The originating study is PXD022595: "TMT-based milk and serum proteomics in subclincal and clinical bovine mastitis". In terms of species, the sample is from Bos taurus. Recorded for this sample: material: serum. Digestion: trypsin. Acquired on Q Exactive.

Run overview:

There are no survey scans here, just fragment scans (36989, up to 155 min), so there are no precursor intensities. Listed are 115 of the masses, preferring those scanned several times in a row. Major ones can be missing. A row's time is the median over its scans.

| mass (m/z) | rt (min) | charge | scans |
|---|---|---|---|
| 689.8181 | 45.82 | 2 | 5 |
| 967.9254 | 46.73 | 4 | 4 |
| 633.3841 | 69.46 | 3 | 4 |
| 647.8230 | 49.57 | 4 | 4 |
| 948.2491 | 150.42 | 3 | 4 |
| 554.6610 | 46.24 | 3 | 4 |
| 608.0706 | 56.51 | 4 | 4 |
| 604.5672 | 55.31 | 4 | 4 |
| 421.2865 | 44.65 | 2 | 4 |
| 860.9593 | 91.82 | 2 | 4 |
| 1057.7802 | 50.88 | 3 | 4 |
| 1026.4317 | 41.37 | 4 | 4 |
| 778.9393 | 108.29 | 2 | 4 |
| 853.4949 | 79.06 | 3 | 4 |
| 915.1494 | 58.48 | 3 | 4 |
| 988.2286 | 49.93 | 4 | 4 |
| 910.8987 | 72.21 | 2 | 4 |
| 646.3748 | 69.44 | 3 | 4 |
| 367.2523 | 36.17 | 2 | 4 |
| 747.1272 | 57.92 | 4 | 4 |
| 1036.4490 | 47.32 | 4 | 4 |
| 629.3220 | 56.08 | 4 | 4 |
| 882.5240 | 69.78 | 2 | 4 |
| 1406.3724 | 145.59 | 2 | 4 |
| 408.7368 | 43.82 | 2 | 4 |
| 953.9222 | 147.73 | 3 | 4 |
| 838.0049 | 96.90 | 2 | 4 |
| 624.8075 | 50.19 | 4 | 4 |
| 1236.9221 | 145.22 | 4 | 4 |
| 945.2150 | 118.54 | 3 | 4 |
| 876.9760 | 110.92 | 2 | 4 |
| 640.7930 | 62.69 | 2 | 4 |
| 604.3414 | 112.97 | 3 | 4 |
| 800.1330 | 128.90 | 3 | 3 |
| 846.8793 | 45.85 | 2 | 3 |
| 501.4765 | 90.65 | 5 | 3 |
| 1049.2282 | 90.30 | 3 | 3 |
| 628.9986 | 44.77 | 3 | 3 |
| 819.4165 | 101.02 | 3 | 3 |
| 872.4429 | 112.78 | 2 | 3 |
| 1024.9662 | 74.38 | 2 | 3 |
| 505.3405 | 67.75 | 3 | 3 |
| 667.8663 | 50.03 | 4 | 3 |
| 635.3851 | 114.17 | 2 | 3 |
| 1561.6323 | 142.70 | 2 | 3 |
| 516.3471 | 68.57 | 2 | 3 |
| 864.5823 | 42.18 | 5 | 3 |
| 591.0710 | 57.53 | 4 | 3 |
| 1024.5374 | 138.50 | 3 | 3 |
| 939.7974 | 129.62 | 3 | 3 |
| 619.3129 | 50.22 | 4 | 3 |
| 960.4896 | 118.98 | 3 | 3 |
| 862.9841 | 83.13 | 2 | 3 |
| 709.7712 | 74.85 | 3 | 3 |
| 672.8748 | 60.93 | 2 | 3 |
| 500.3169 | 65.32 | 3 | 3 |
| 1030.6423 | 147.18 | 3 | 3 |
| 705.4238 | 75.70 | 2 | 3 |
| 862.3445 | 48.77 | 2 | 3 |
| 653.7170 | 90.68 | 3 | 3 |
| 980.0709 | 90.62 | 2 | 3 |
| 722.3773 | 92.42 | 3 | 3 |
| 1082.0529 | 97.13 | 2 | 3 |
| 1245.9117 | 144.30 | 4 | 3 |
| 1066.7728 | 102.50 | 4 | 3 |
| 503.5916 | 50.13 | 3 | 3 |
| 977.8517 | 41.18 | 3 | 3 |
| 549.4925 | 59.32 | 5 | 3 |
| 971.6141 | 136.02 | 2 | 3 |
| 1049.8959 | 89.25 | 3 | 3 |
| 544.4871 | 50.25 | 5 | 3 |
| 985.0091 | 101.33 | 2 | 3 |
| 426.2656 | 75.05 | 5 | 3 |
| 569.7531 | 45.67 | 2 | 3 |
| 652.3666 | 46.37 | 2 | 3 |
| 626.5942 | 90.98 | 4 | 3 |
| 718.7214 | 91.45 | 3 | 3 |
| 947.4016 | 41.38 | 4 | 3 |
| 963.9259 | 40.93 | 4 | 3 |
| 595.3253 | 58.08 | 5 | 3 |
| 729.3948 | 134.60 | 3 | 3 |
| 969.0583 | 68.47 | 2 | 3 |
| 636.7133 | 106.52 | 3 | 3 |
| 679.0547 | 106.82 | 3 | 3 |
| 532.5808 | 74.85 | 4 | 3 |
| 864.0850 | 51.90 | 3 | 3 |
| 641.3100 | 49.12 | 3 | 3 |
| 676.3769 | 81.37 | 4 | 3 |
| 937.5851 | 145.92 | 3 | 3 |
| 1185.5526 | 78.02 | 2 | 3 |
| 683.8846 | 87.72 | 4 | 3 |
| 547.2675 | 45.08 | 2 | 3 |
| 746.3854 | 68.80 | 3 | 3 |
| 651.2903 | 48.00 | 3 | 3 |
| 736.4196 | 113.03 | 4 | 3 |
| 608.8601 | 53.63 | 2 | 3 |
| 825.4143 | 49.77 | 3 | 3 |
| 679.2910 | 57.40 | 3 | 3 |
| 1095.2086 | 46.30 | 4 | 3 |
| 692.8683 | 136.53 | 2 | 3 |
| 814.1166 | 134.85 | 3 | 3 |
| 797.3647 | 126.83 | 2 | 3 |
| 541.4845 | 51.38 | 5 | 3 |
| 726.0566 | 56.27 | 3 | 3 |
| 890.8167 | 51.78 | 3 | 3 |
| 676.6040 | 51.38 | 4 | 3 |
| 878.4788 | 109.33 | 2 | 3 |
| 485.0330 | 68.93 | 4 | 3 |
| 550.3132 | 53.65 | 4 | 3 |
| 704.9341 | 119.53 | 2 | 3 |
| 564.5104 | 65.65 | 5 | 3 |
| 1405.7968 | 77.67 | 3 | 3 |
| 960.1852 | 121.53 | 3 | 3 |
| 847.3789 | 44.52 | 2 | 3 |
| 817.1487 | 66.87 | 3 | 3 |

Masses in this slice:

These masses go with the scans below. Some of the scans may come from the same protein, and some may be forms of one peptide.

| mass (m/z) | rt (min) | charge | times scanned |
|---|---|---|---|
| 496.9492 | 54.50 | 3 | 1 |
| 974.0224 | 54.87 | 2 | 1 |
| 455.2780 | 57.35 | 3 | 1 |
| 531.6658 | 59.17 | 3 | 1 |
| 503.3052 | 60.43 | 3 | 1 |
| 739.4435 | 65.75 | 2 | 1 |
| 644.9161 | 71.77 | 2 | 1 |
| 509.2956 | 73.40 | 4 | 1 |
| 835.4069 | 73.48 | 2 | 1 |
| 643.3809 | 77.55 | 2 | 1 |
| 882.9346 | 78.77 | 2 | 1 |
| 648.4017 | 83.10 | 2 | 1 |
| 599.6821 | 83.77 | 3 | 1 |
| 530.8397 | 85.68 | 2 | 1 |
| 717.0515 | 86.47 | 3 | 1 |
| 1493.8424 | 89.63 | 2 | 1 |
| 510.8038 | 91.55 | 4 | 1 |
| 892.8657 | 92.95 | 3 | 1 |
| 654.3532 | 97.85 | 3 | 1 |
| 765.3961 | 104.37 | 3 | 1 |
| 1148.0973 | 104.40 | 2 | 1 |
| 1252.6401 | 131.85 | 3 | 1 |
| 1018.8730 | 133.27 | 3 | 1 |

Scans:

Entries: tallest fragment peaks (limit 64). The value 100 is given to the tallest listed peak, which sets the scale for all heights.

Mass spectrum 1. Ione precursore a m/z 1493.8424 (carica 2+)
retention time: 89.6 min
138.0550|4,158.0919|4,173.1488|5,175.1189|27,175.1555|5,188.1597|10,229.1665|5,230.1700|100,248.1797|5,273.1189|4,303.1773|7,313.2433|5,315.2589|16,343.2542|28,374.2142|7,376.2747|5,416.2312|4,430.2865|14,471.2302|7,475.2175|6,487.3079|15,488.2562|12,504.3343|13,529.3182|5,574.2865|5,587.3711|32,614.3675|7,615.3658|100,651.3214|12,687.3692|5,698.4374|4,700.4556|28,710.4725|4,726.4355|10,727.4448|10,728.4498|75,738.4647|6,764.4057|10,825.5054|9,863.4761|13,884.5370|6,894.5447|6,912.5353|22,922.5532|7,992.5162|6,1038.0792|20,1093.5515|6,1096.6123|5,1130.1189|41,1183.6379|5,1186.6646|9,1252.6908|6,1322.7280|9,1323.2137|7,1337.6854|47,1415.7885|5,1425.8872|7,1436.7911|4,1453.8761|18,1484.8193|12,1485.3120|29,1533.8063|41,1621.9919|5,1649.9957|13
Likeliest peptide: [+229.1629]-LSGQLPSPSK[+229.1629]PVPFTEVLYNAQR (prob. 99%)
Source protein: Protein HP-20 homolog (Q2KIT0)
What each peak is:
158.0919 y1-NH3
175.1189 y1
230.1700 tag ion
273.1189 internal-SGQ
303.1773 y2
315.2589 a1
343.2542 b1
374.2142 y3
430.2865 b2
471.2302 y4-NH3
475.2175 internal-PFTE
487.3079 b3
488.2562 y4
574.2865 internal-PFTEV
587.3711 a4
615.3658 b4
651.3214 y5
687.3692 internal-PFTEVL
700.4556 a5
726.4355 internal-PSPSK[+229.1629]
728.4498 b5
764.4057 y6
825.5054 b6
863.4761 y7
884.5370 a7
912.5353 b7
992.5162 y8
1038.0792 y16^2
1096.6123 b9
1130.1189 y18^2
1186.6646 y19^2
1322.7280 y22^2
1337.6854 y11
1425.8872 a10
1453.8761 b10
1533.8063 y13
1649.9957 b12

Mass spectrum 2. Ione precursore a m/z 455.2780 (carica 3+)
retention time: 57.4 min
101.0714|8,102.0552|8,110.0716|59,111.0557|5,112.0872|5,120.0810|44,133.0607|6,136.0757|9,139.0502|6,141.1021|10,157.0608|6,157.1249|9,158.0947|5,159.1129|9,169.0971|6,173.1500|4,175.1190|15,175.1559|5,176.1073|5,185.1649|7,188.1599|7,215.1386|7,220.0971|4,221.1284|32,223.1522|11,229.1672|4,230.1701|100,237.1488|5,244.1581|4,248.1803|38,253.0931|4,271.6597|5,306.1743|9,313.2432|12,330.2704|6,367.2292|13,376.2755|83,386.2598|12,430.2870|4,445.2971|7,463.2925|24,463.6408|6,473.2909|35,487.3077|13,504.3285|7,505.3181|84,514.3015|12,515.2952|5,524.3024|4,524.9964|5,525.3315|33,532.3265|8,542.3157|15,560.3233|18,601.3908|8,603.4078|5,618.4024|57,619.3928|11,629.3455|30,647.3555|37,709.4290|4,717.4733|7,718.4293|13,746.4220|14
Likeliest peptide: DK[+229.1629]SSVLEK[+229.1629] (prob. 99%)
Source protein: Protein HP-20 homolog (Q2KIT0)
What each peak is:
102.0552 immonium E
230.1701 tag ion
237.1488 b2^2
244.1581 y2-H2O^2
271.6597 b3-H2O^2
376.2755 y1
445.2971 a2
473.2909 b2
487.3077 y2-H2O
505.3181 y2
532.3265 a3
542.3157 b3-H2O
560.3233 b3
618.4024 y3
629.3455 b4-H2O
647.3555 b4
717.4733 y4
718.4293 a5
746.4220 b5

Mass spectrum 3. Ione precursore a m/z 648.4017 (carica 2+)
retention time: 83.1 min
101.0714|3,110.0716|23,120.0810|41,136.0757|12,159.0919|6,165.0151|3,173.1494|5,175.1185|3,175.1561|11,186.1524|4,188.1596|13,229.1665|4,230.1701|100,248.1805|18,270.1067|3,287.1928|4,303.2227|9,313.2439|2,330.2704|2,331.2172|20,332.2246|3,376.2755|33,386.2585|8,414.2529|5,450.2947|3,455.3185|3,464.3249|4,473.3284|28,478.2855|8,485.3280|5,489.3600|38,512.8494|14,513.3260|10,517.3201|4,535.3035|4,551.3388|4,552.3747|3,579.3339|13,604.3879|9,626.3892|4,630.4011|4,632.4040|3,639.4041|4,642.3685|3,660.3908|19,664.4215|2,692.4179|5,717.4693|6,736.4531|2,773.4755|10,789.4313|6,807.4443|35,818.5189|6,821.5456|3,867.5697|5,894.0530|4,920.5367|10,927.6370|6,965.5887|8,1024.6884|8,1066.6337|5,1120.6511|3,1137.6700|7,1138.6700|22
Likeliest peptide: [+229.1629]-TFTLDIK[+229.1629] (prob. 99%)
Source protein: Complement C3 (LOC528040, E1B805)
What each peak is:
120.0810 immonium F
230.1701 tag ion
303.2227 a1
331.2172 b1
376.2755 y1
450.2947 a2
478.2855 b2
489.3600 y2
551.3388 a3
579.3339 b3
604.3879 y3
664.4215 a4
692.4179 b4
717.4693 y4
789.4313 b5-H2O
807.4443 b5
818.5189 y5
920.5367 b6
965.5887 y6

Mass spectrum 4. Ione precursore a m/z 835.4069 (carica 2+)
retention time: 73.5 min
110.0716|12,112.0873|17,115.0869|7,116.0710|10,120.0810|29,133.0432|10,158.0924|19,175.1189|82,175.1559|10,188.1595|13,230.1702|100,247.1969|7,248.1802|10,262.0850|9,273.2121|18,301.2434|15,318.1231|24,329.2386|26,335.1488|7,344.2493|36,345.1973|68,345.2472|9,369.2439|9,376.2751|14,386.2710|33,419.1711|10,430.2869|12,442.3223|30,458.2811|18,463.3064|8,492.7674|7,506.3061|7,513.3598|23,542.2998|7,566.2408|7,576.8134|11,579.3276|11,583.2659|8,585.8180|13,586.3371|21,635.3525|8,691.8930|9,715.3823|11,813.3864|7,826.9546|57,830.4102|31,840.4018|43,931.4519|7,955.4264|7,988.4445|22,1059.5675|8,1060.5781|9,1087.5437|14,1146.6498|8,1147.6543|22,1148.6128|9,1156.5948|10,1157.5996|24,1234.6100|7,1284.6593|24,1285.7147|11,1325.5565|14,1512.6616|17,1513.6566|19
Likeliest peptide: [+229.1629]-DLQEDTGVFTC[+57.0215]R (prob. 99%)
Source protein: Protein HP-20 homolog (Q2KIT0)
What each peak is:
112.0873 immonium R-NH3
120.0810 immonium F
133.0432 immonium C(cam)
158.0924 y1-NH3
175.1189 y1
230.1702 tag ion
318.1231 y2-NH3
335.1488 y2
345.1973 b1
419.1711 y3-NH3
430.2869 a2
458.2811 b2
566.2408 y4-NH3
583.2659 y4
586.3371 b3
715.3823 b4
813.3864 b5-NH3
830.4102 b5
840.4018 y7
931.4519 b6
955.4264 y8
1087.5437 b8
1234.6100 b9

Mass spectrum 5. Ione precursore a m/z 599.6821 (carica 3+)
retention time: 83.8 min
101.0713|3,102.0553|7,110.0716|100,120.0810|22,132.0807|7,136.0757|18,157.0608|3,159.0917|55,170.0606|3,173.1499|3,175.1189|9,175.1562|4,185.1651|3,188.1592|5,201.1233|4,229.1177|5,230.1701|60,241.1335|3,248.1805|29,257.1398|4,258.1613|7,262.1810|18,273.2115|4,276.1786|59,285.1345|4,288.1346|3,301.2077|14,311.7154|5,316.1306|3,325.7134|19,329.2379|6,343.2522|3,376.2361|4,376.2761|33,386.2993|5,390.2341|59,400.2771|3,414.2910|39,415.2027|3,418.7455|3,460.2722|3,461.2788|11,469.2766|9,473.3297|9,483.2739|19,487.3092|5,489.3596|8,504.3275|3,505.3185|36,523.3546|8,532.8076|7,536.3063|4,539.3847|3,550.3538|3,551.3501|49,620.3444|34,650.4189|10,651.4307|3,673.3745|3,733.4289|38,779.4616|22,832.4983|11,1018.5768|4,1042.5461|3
Likeliest peptide: [+229.1629]-ALHVEWVIDEK[+229.1629] (prob. 99%)
Source protein: Complement C3 (LOC528040, E1B805)
What each peak is:
102.0553 immonium E
110.0716 immonium H
159.0917 immonium W
201.1233 internal-VE-CO
229.1177 internal-VE
230.1701 tag ion
273.2115 a1
276.1786 b3^2
288.1346 internal-EW-CO
301.2077 b1
316.1306 internal-EW
325.7134 b4^2
376.2761 y1
386.2993 a2
390.2341 b5^2
414.2910 b2
483.2739 b6^2
487.3092 y2-H2O
505.3185 y2
523.3546 a3
532.8076 b7^2
551.3501 b3
620.3444 y3
650.4189 b4
733.4289 y4
779.4616 b5
832.4983 y5
1018.5768 y6

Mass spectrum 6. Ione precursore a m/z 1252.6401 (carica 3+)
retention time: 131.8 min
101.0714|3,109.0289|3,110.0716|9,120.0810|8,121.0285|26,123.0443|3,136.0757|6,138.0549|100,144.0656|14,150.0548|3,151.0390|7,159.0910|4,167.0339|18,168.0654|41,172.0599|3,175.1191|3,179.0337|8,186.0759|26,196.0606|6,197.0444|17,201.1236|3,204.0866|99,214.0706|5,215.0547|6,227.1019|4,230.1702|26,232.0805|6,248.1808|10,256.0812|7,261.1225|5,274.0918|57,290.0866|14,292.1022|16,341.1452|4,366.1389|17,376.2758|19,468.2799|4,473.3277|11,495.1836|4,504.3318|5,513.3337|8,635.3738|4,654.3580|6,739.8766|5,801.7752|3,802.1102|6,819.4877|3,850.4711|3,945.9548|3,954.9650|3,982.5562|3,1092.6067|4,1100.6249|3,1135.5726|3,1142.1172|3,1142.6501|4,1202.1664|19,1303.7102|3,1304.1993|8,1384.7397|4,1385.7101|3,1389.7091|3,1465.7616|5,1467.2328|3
Likeliest peptide: [+229.1629]-THWPVGLDDLDLDDSLYTIEATAYALMQK[+229.1629] as its M+3 isotope (prob. 90%)
Source protein: Complement C3 (LOC528040, E1B805)
What each peak is:
101.0714 immonium Q
110.0716 immonium H
136.0757 immonium Y
159.0910 immonium W
230.1702 tag ion
376.2758 y1
468.2799 b2
504.3318 y2
635.3738 y3
654.3580 b3
739.8766 b11^2
819.4877 y5
850.4711 b5
945.9548 b15-H2O^2
954.9650 b15^2
982.5562 y6

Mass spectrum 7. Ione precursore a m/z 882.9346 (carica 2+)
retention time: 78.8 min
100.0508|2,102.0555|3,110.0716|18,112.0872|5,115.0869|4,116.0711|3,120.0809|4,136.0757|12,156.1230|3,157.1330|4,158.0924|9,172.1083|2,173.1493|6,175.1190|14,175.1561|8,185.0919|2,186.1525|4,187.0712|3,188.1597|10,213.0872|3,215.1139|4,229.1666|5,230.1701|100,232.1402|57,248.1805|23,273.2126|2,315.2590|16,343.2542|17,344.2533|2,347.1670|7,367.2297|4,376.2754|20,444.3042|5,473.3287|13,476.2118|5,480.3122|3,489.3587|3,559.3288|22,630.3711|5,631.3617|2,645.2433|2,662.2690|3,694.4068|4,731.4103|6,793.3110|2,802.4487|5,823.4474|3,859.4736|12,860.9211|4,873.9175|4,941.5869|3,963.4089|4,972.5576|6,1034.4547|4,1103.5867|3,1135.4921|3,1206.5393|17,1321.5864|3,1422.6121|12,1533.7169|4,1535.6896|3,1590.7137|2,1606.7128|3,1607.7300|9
Likeliest peptide: [+229.1629]-ITDATAGLMGEEDGR (prob. 99%)
Source protein: Phosphatidylinositol-glycan-specific phospholipase D (GPLD1, P80109)
What each peak is:
102.0555 immonium E
112.0872 immonium R-NH3
158.0924 y1-NH3
175.1190 y1
187.0712 internal-DA
215.1139 y2-NH3
230.1701 tag ion
232.1402 y2
315.2590 a1
343.2542 b1
347.1670 y3
444.3042 b2
476.2118 y4
559.3288 b3
630.3711 b4
645.2433 y6-NH3
662.2690 y6
731.4103 b5
793.3110 y7
802.4487 b6
859.4736 b7
873.9175 precursor-H2O^2
963.4089 y9
972.5576 b8
1034.4547 y10
1103.5867 b9
1135.4921 y11
1206.5393 y12
1321.5864 y13
1422.6121 y14
1533.7169 b13

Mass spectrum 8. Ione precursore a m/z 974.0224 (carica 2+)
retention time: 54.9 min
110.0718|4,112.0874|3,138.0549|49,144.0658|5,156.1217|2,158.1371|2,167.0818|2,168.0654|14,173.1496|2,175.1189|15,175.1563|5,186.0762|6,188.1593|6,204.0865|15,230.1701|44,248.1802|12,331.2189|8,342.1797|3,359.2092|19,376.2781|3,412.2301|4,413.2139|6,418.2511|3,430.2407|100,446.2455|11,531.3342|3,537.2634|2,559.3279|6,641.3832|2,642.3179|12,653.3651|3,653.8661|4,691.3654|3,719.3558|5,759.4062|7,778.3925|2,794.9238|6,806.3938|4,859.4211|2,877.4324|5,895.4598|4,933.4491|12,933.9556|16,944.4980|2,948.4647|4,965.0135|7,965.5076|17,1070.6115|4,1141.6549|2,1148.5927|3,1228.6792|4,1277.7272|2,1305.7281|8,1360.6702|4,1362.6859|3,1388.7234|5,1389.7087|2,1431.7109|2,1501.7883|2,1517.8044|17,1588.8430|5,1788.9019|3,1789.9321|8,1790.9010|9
Likeliest peptide: [+229.1629]-ESLC[+57.0215]SAAK[+229.1629]PDAPSR (prob. 99%)
Source protein: Complement C3 (LOC528040, E1B805)
What each peak is:
112.0874 immonium R-NH3
175.1189 y1
230.1701 tag ion
331.2189 a1
342.1797 y3-NH3
359.2092 b1
412.2301 y4-H2O
413.2139 y4-NH3
418.2511 a2
430.2407 y4
446.2455 b2
531.3342 a3
559.3279 b3
641.3832 internal-AK[+229.1629]PD
642.3179 y6
653.3651 b8^2
653.8661 b8^2 13C
691.3654 a4
719.3558 b4
759.4062 b10^2
778.3925 a5
794.9238 b11^2
806.3938 b5
859.4211 b6-H2O
877.4324 b6
948.4647 b7
965.0135 precursor-H2O^2
965.5076 precursor-NH3^2
1070.6115 y8
1141.6549 y9
1228.6792 y10
1277.7272 a8
1305.7281 b8
1388.7234 y11
1501.7883 y12
1517.8044 b10
1588.8430 b11

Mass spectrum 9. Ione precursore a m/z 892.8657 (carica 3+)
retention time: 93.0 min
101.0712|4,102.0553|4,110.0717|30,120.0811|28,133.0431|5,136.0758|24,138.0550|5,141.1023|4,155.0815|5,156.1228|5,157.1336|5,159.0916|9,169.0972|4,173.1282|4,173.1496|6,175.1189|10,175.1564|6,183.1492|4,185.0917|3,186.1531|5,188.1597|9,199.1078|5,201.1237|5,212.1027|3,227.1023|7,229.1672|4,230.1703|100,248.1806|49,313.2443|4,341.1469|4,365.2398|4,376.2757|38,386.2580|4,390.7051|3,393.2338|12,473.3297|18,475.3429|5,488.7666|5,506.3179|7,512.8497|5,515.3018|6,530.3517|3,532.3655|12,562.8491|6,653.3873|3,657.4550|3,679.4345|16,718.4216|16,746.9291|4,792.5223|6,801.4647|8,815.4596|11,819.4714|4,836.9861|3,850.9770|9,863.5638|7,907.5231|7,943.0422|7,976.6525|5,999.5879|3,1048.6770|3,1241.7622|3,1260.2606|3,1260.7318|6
Likeliest peptide: [+229.1629]-YIFNK[+229.1629]PVDGHALAIFGVK[+229.1629] (prob. 99%)
Source protein: Complement C3 (LOC528040, E1B805)
What each peak is:
110.0717 immonium H
120.0811 immonium F
136.0758 immonium Y
230.1703 tag ion
365.2398 a1
376.2757 y1
393.2338 b1
475.3429 y2
506.3179 b2
532.3655 y3
562.8491 b5^2
653.3873 b3
679.4345 y4
718.4216 b8^2
746.9291 b9^2
792.5223 y5
815.4596 b10^2
850.9770 b11^2
863.5638 y6
907.5231 b12^2
943.0422 b13^2
976.6525 y7
999.5879 b14^2
1241.7622 y10

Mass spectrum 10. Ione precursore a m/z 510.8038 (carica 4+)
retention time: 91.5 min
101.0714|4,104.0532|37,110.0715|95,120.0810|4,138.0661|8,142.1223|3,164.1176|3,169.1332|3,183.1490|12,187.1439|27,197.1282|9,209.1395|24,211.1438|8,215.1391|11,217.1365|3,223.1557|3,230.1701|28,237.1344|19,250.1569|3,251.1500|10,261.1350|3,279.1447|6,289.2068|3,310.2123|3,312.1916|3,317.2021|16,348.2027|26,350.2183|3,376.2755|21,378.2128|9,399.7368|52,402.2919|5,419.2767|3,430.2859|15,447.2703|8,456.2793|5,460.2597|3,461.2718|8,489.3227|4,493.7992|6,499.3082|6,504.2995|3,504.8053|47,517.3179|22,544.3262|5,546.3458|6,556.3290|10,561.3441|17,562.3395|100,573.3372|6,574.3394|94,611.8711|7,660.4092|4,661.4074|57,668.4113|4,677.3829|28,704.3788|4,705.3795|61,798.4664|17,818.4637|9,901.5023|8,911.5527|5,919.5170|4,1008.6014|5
Likeliest peptide: [+229.1629]-SLSGMLTLPLHVGEK[+229.1629] (prob. 99%)
Source protein: Protein HP-20 homolog (Q2KIT0)
What each peak is:
104.0532 immonium M
110.0715 immonium H
183.1490 internal-LP-CO
187.1439 internal-LT-CO
197.1282 internal-LT-H2O
209.1395 internal-HV-CO
211.1438 internal-LP
215.1391 internal-LT
223.1557 internal-LH-CO
230.1701 tag ion
237.1344 internal-HV
251.1500 internal-LH
289.2068 a1
312.1916 internal-TLP
317.2021 b1
348.2027 internal-PLH
350.2183 internal-LHV
376.2755 y1
399.7368 y5^2
402.2919 a2
430.2859 b2
447.2703 y6-H2O^2
456.2793 y6^2
489.3227 a3
499.3082 b3-H2O
504.8053 y7^2
517.3179 b3
544.3262 y3-H2O
546.3458 a4
556.3290 b4-H2O
561.3441 y8^2
562.3395 y3
574.3394 b4
611.8711 y9^2
661.4074 y4
668.4113 y10^2
677.3829 a5
705.3795 b5
798.4664 y5
818.4637 b6
901.5023 b7-H2O
911.5527 y6
919.5170 b7
1008.6014 y7

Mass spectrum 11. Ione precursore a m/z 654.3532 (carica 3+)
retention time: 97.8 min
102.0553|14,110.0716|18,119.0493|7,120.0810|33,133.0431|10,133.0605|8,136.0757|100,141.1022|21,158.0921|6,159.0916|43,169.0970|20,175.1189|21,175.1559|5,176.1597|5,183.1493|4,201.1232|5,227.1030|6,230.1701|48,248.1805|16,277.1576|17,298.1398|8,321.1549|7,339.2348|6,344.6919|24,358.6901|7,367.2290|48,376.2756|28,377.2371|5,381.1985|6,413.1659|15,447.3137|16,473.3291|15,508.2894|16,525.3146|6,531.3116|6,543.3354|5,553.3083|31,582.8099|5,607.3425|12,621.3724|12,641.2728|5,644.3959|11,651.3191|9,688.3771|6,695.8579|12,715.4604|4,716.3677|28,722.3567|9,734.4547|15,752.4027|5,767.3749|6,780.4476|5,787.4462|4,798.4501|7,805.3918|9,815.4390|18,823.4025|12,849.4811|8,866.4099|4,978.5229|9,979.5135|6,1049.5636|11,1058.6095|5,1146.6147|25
Likeliest peptide: [+229.1629]-HWYVPAEDLLGIYR (prob. 99%)
Source protein: Phosphatidylinositol-glycan-specific phospholipase D (GPLD1, P80109)
What each peak is:
102.0553 immonium E
110.0716 immonium H
136.0757 immonium Y
141.1022 internal-PA-CO
158.0921 y1-NH3
159.0916 immonium W
169.0970 internal-PA
175.1189 y1
230.1701 tag ion
277.1576 b2^2
298.1398 internal-PAE
321.1549 y2-NH3
339.2348 a1
358.6901 b3^2
367.2290 b1
413.1659 internal-PAED
508.2894 y4
525.3146 a2
553.3083 b2
621.3724 y5
688.3771 a3
716.3677 b3
734.4547 y6
787.4462 a4
815.4390 b4
849.4811 y7
978.5229 y8
1049.5636 y9
1146.6147 y10

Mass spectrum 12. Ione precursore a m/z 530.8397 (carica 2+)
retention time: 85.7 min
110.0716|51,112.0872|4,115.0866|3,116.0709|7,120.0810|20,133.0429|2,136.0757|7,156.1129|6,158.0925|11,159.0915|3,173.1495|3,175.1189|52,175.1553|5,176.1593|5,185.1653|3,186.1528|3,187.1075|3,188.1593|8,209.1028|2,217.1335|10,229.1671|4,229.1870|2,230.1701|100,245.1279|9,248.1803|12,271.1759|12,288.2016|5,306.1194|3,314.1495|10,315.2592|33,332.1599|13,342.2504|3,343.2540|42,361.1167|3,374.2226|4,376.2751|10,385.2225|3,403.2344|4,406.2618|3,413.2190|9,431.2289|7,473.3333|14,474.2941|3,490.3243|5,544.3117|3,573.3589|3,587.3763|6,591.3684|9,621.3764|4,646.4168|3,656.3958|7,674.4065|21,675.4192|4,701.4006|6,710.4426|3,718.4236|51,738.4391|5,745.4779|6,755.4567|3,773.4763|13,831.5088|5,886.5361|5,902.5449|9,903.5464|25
Likeliest peptide: [+229.1629]-LPFSVIR (prob. 99%)
Source protein: Complement C3 (LOC528040, E1B805)
What each peak is:
112.0872 immonium R-NH3
120.0810 immonium F
158.0925 y1-NH3
175.1189 y1
187.1075 internal-SV
217.1335 internal-PF-CO
230.1701 tag ion
245.1279 internal-PF
271.1759 y2-NH3
288.2016 y2
314.1495 internal-PFS-H2O
315.2592 a1
332.1599 internal-PFS
343.2540 b1
431.2289 internal-PFSV
544.3117 internal-PFSVI
587.3763 b3
621.3764 y5
646.4168 a4
656.3958 b4-H2O
674.4065 b4
701.4006 y6-NH3
718.4236 y6
745.4779 a5
773.4763 b5

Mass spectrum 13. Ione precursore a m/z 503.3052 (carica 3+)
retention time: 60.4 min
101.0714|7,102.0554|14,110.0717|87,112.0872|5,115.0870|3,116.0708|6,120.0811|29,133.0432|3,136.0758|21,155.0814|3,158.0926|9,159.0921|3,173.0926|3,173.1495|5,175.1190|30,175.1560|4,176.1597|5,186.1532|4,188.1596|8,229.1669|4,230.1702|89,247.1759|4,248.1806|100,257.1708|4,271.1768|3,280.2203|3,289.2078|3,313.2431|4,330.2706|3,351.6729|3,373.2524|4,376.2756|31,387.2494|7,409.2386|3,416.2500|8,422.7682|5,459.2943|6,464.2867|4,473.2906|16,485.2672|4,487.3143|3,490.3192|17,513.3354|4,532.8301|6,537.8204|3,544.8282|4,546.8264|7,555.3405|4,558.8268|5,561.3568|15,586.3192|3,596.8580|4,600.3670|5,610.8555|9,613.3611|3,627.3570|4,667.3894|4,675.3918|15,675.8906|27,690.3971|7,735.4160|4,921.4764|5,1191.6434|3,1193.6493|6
Likeliest peptide: [+229.1629]-K[+229.1629]GEATFQLR (prob. 99%)
Source protein: Complement C3 (LOC528040, E1B805)
What each peak is:
101.0714 immonium Q
102.0554 immonium E
112.0872 immonium R-NH3
120.0811 immonium F
158.0926 y1-NH3
175.1190 y1
230.1702 tag ion
271.1768 y2-NH3
387.2494 b3^2
422.7682 b4^2
464.2867 b5-H2O^2
473.2906 b5^2
537.8204 b6-H2O^2
546.8264 b6^2
610.8555 b7^2
735.4160 y6
921.4764 y8

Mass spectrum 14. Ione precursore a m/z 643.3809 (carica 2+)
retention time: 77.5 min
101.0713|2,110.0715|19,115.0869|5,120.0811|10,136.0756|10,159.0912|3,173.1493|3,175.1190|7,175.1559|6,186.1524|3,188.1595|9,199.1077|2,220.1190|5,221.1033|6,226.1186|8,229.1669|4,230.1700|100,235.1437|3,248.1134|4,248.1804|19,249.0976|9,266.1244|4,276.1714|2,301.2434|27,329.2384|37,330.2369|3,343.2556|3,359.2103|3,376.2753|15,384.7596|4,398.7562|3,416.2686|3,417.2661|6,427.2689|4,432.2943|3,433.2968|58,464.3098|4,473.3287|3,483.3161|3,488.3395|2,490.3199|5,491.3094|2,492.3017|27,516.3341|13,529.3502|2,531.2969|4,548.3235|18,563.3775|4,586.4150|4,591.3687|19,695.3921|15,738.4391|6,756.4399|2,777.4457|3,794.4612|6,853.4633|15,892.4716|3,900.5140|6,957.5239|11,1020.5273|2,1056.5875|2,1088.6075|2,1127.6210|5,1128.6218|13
Likeliest peptide: [+229.1629]-VYVFN[+0.9840]GK[+229.1629] (prob. 99%)
Source protein: Phosphatidylinositol-glycan-specific phospholipase D (GPLD1, P80109)
What each peak is:
120.0811 immonium F
136.0756 immonium Y
230.1700 tag ion
301.2434 a1
329.2384 b1
376.2753 y1
416.2686 y2-NH3
433.2968 y2
464.3098 a2
492.3017 b2
531.2969 y3-NH3
548.3235 y3
563.3775 a3
591.3687 b3
695.3921 y4
738.4391 b4
794.4612 y5
853.4633 b5
892.4716 b6-H2O
957.5239 y6

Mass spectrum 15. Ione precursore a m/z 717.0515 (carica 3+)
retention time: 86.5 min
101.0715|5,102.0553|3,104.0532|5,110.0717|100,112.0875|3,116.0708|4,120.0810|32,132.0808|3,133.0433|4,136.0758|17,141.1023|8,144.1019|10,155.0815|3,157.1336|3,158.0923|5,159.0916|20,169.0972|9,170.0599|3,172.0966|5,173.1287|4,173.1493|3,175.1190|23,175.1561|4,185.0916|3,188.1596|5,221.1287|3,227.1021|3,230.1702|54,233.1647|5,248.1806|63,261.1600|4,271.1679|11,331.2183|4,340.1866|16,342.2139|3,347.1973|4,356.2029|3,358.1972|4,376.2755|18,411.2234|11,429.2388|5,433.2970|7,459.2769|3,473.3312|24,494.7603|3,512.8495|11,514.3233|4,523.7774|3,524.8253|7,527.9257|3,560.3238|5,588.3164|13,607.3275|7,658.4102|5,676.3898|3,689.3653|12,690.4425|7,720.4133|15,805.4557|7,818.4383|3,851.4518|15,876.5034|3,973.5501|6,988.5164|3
Likeliest peptide: [+229.1629]-ETFLMHWPAN[+0.9840]GTVGK[+229.1629] as its M+2 isotope (prob. 50%)
Source protein: Complement C3 (LOC528040, E1B805), if the peptide is right
What each peak is:
102.0553 immonium E
104.0532 immonium M
110.0717 immonium H
120.0810 immonium F
159.0916 immonium W
230.1702 tag ion
331.2183 a1
376.2755 y1
433.2970 y2
494.7603 b6^2
607.3275 b3
720.4133 b4
805.4557 y6
851.4518 b5
876.5034 y7
973.5501 y8
988.5164 b6

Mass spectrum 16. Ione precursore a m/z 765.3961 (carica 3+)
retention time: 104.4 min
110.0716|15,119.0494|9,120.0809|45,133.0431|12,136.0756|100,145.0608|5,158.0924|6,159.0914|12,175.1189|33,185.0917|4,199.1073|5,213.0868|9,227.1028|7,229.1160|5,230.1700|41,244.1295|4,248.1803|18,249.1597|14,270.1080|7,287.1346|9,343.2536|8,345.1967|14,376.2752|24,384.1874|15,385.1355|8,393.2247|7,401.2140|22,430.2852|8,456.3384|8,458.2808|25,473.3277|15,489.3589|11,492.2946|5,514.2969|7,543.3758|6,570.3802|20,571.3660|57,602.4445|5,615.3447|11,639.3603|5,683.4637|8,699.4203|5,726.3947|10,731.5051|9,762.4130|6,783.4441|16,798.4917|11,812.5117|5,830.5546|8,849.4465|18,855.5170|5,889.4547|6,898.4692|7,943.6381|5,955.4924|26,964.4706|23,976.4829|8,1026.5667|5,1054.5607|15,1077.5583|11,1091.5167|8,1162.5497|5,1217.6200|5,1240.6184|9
Likeliest peptide: [+229.1629]-DLLPDN[+0.9840]GVYIDSFTLPER (prob. 99%)
Source protein: Complement C3 (LOC528040, E1B805)
What each peak is:
120.0809 immonium F
136.0756 immonium Y
158.0924 y1-NH3
175.1189 y1
185.0917 internal-PD-CO
199.1073 internal-PE-CO
213.0868 internal-PD
227.1028 internal-PE
229.1160 internal-ID
230.1700 tag ion
287.1346 y2-NH3
345.1967 b1
384.1874 y3-NH3
385.1355 internal-PDN[+0.9840]G
401.2140 y3
430.2852 a2
458.2808 b2
514.2969 y4
571.3660 b3
615.3447 y5
762.4130 y6
783.4441 b5
849.4465 y7
898.4692 b6
955.4924 b7
964.4706 y8
1026.5667 a8
1054.5607 b8
1077.5583 y9
1217.6200 b9
1240.6184 y10

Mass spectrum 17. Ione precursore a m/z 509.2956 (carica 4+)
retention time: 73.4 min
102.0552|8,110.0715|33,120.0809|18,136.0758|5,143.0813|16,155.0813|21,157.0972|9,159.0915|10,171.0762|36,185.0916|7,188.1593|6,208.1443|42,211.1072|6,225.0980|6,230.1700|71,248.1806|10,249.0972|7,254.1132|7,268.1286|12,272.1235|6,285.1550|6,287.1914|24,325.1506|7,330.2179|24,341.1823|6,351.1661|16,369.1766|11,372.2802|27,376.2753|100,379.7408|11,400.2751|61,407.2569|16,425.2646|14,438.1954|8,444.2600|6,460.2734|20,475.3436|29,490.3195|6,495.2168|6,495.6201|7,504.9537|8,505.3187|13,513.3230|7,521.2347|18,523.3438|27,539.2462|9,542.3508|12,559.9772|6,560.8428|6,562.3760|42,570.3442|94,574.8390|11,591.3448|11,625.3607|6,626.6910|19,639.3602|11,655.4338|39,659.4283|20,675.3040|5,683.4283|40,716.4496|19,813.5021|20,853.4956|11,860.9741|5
Likeliest peptide: [+229.1629]-GIP[+15.9949]GLP[+15.9949]GPP[+15.9949]GTPGPSVK[+229.1629] (prob. 70%)
Source protein: Protein HP-20 homolog (Q2KIT0), if the peptide is right
What each peak is:
143.0813 internal-P[+15.9949]G-CO
155.0813 internal-GP
157.0972 internal-PS-CO
171.0762 internal-P[+15.9949]G
185.0916 internal-PS
211.1072 internal-PP[+15.9949]
230.1700 tag ion
254.1132 internal-P[+15.9949]GT-H2O
268.1286 internal-P[+15.9949]GP
272.1235 internal-P[+15.9949]GT
287.1914 b1
325.1506 internal-GPP[+15.9949]G
330.2179 y4^2
341.1823 internal-GLP[+15.9949]G
369.1766 internal-PP[+15.9949]GT
372.2802 a2
376.2753 y1
400.2751 b2
407.2569 y6^2
438.1954 internal-P[+15.9949]GPP[+15.9949]G
475.3436 y2
513.3230 b3
539.2462 internal-P[+15.9949]GPP[+15.9949]GT
542.3508 a4
562.3760 y3
570.3442 b4
591.3448 y10^2
655.4338 a5
659.4283 y4
683.4283 b5
716.4496 y5
813.5021 y6
853.4956 b7

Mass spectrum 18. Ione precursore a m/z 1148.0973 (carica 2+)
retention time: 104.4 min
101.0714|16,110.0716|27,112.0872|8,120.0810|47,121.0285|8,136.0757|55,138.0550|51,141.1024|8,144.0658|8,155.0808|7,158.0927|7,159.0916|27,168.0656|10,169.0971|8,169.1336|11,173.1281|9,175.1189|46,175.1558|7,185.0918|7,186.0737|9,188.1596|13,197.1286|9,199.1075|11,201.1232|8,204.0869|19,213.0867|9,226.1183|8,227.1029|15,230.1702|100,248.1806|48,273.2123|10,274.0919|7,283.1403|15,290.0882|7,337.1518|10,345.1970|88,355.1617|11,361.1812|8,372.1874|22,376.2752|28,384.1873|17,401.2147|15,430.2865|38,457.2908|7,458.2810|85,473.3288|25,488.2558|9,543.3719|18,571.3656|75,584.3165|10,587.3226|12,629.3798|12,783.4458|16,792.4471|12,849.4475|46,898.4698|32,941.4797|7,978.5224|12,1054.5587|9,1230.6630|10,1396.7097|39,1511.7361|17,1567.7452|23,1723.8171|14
Likeliest peptide: [+229.1629]-DLLPDN[+0.9840]GVYIDSFTLPER as its M+1 isotope (prob. 85%)
Source protein: Complement C3 (LOC528040, E1B805)
What each peak is:
112.0872 immonium R-NH3
120.0810 immonium F
136.0757 immonium Y
158.0927 y1-NH3
175.1189 y1
185.0918 internal-PD-CO
199.1075 internal-PE-CO
213.0867 internal-PD
227.1029 internal-PE
230.1702 tag ion
345.1970 b1
384.1873 y3-NH3
401.2147 y3
430.2865 a2
458.2810 b2
543.3719 a3
571.3656 b3
783.4458 b5
849.4475 y7
898.4698 b6
1054.5587 b8
1396.7097 y12
1511.7361 y13
1723.8171 y15

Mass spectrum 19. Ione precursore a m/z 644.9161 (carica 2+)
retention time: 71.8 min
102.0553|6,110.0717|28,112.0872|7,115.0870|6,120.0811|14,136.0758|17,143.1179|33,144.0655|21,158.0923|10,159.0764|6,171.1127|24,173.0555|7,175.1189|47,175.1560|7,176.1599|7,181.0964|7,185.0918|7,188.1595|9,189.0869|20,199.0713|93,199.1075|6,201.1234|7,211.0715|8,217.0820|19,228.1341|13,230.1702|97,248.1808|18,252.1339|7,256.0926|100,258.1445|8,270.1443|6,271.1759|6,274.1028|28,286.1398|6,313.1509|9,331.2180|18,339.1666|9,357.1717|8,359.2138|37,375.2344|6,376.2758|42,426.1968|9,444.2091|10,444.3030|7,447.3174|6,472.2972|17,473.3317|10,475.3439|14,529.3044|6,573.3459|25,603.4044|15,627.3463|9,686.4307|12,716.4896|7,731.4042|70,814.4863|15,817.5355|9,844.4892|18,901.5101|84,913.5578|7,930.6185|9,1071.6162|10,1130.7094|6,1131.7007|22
Likeliest peptide: [+229.1629]-ELTIQVK[+229.1629] (prob. 99%)
Source protein: Complement C3 (LOC528040, E1B805)
What each peak is:
102.0553 immonium E
230.1702 tag ion
331.2180 a1
359.2138 b1
376.2758 y1
444.3030 a2
472.2972 b2
475.3439 y2
573.3459 b3
603.4044 y3
686.4307 b4
716.4896 y4
814.4863 b5
817.5355 y5
913.5578 b6
930.6185 y6

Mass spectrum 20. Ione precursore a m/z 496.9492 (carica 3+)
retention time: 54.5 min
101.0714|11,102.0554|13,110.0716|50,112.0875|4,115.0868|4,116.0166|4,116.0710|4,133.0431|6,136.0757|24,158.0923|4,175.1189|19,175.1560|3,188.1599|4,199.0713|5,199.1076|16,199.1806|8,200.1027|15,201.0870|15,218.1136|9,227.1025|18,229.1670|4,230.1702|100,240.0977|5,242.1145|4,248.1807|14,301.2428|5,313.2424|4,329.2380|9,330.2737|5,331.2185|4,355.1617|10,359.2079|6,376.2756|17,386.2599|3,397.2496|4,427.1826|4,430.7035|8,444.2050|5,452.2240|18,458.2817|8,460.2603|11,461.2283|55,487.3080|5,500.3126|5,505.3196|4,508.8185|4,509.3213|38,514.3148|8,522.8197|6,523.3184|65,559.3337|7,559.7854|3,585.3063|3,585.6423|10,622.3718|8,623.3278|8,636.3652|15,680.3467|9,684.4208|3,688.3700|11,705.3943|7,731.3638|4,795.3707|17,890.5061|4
Likeliest peptide: [+229.1629]-VETEK[+229.1629]PEQA (prob. 99%)
Source protein: Protein HP-20 homolog (Q2KIT0)
What each peak is:
101.0714 immonium Q
102.0554 immonium E
200.1027 y2-H2O
201.0870 y2-NH3
218.1136 y2
230.1702 tag ion
301.2428 a1
329.2380 b1
355.1617 internal-PEQ
427.1826 y4-NH3
444.2050 y4
458.2817 b2
514.3148 b5-H2O^2
523.3184 b5^2
559.3337 b3
636.3652 b7^2
688.3700 b4

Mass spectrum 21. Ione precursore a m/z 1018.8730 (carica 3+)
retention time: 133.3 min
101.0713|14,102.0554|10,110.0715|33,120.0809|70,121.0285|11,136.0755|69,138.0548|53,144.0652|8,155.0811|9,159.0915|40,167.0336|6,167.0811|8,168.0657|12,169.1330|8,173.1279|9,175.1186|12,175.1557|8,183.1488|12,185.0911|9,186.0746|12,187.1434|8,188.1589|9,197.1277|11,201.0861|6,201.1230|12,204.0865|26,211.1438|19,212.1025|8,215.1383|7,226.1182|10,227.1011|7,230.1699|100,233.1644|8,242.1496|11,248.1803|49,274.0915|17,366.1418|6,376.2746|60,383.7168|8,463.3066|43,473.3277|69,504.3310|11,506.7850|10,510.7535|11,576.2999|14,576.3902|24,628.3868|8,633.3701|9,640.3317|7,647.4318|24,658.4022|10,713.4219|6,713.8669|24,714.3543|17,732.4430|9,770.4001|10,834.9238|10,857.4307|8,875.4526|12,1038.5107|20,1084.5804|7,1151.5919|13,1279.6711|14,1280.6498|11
Likeliest peptide: [+229.1629]-AIVDC[+57.0215]SYLQFLEMYAEMLAISK[+229.1629] as its M+1 isotope (prob. 90%)
Source protein: Phosphatidylinositol-glycan-specific phospholipase D (GPLD1, P80109)
What each peak is:
101.0713 immonium Q
102.0554 immonium E
120.0809 immonium F
136.0755 immonium Y
230.1699 tag ion
376.2746 y1
463.3066 y2
576.3902 y3
628.3868 b4
647.4318 y4
770.4001 b5-H2O
857.4307 b6-H2O
875.4526 b6
1038.5107 b7
1151.5919 b8

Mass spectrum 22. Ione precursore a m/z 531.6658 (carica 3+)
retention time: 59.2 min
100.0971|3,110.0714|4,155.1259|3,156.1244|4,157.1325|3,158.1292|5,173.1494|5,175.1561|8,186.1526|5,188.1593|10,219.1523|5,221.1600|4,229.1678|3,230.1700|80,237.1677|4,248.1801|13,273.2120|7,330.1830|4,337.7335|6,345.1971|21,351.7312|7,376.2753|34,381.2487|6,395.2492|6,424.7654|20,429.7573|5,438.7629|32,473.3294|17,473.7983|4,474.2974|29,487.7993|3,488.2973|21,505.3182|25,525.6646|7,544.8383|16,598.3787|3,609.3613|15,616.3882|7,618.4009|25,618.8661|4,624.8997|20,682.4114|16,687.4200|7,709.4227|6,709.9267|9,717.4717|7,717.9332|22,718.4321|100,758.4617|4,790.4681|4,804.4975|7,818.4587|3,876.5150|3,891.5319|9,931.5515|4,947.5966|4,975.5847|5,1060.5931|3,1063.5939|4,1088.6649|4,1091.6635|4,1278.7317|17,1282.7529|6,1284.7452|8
Against scan 2, the neutral mass is about 229.16 Da heavier. The peaks in common include scan 2's y1, y2, y3 and y4. Shifted by that mass, divided by the ion's charge: that scan's b2^2 to 351.7312, b4 to 876.5150, b5 to 975.5847.
Likeliest peptide: [+229.1629]-DK[+229.1629]SSVLEK[+229.1629] (prob. 99%)
Source protein: Protein HP-20 homolog (Q2KIT0)
What each peak is:
230.1700 tag ion
345.1971 b1
351.7312 b2^2
376.2753 y1
395.2492 b3^2
429.7573 b4-H2O^2
438.7629 b4^2
488.2973 b5^2
505.3182 y2
525.6646 precursor-H2O^3
544.8383 b6^2
609.3613 b7^2
616.3882 y7-NH3^2
618.4009 y3
624.8997 y7^2
717.4717 y4
804.4975 y5
876.5150 b4
891.5319 y6
947.5966 a5
975.5847 b5
1088.6649 b6

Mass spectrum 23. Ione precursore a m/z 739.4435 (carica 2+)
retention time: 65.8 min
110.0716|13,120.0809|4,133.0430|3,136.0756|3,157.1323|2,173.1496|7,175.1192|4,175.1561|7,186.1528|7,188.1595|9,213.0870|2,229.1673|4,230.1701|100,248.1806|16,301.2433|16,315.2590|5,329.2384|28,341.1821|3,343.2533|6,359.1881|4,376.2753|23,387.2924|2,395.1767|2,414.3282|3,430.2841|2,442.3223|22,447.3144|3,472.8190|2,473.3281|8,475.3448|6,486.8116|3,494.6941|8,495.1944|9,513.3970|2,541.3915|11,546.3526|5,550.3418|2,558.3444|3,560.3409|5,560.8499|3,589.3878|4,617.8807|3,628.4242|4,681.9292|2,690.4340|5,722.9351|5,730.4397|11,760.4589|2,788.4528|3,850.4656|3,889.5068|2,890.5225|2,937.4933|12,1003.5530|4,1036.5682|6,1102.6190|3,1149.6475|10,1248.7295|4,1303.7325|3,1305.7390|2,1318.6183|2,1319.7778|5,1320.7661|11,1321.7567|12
Likeliest peptide: [+229.1629]-VLVSC[+57.0215]TNVK[+229.1629] (prob. 99%)
Source protein: Complement C3 (LOC528040, E1B805)
What each peak is:
133.0430 immonium C(cam)
230.1701 tag ion
301.2433 a1
329.2384 b1
376.2753 y1
414.3282 a2
442.3223 b2
475.3448 y2
513.3970 a3
541.3915 b3
589.3878 y3
628.4242 b4
690.4340 y4
730.4397 precursor-H2O^2
760.4589 a5
788.4528 b5
850.4656 y5
889.5068 b6
937.4933 y6
1003.5530 b7
1036.5682 y7
1102.6190 b8
1149.6475 y8

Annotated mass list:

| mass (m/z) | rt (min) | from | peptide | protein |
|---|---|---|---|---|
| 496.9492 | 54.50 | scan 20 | [+229.1629]-VETEK[+229.1629]PEQA | Protein HP-20 homolog (Q2KIT0) |
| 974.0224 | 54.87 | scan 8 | [+229.1629]-ESLC[+57.0215]SAAK[+229.1629]PDAPSR | Complement C3 (E1B805) |
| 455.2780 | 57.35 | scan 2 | DK[+229.1629]SSVLEK[+229.1629] | Protein HP-20 homolog (Q2KIT0) |
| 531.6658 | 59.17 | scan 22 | [+229.1629]-DK[+229.1629]SSVLEK[+229.1629] | Protein HP-20 homolog (Q2KIT0) |
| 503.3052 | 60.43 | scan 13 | [+229.1629]-K[+229.1629]GEATFQLR | Complement C3 (E1B805) |
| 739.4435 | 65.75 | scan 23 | [+229.1629]-VLVSC[+57.0215]TNVK[+229.1629] | Complement C3 (E1B805) |
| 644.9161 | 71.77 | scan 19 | [+229.1629]-ELTIQVK[+229.1629] | Complement C3 (E1B805) |
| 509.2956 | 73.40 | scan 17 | [+229.1629]-GIP[+15.9949]GLP[+15.9949]GPP[+15.9949]GTPGPSVK[+229.1629] (uncertain) | Protein HP-20 homolog (Q2KIT0), if the peptide is right |
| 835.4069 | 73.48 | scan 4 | [+229.1629]-DLQEDTGVFTC[+57.0215]R | Protein HP-20 homolog (Q2KIT0) |
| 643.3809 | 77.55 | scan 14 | [+229.1629]-VYVFN[+0.9840]GK[+229.1629] | GPLD1 |
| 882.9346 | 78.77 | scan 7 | [+229.1629]-ITDATAGLMGEEDGR | GPLD1 |
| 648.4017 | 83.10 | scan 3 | [+229.1629]-TFTLDIK[+229.1629] | Complement C3 (E1B805) |
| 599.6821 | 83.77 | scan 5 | [+229.1629]-ALHVEWVIDEK[+229.1629] | Complement C3 (E1B805) |
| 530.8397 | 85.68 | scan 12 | [+229.1629]-LPFSVIR | Complement C3 (E1B805) |
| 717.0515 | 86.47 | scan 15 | [+229.1629]-ETFLMHWPAN[+0.9840]GTVGK[+229.1629] as its M+2 isotope (uncertain) | Complement C3 (E1B805), if the peptide is right |
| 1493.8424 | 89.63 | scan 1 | [+229.1629]-LSGQLPSPSK[+229.1629]PVPFTEVLYNAQR | Protein HP-20 homolog (Q2KIT0) |
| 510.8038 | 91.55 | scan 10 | [+229.1629]-SLSGMLTLPLHVGEK[+229.1629] | Protein HP-20 homolog (Q2KIT0) |
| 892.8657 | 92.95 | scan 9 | [+229.1629]-YIFNK[+229.1629]PVDGHALAIFGVK[+229.1629] | Complement C3 (E1B805) |
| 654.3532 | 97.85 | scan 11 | [+229.1629]-HWYVPAEDLLGIYR | GPLD1 |
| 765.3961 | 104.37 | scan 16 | [+229.1629]-DLLPDN[+0.9840]GVYIDSFTLPER | Complement C3 (E1B805) |
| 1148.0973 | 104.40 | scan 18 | [+229.1629]-DLLPDN[+0.9840]GVYIDSFTLPER as its M+1 isotope | Complement C3 (E1B805) |
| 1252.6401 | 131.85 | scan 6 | [+229.1629]-THWPVGLDDLDLDDSLYTIEATAYALMQK[+229.1629] as its M+3 isotope | Complement C3 (E1B805) |
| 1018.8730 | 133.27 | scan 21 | [+229.1629]-AIVDC[+57.0215]SYLQFLEMYAEMLAISK[+229.1629] as its M+1 isotope | GPLD1 |

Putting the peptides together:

- Scans 1, 2, 4, 10, 20 and 22: 5 peptides of Protein HP-20 homolog (Q2KIT0). These scans cover residues 75-109, 134-141, 151-165 and 172-180 of its 191 residues. Scan 17 may belong here too.
- Scans 3, 5, 6, 8, 9, 12, 13, 16, 18, 19 and 23: 10 peptides of Complement C3 (LOC528040, E1B805). These scans cover residues 169-175, 186-203, 263-280, 389-397, 418-424, 838-844, 872-885, 1214-1242, 1306-1316 and 1379-1387 of its 1662 residues. Scan 15 may belong here too.
- Scans 7, 11, 14 and 21: 4 peptides of Phosphatidylinositol-glycan-specific phospholipase D (GPLD1, P80109). These scans cover residues 181-194, 206-227 and 742-763 of its 839 residues.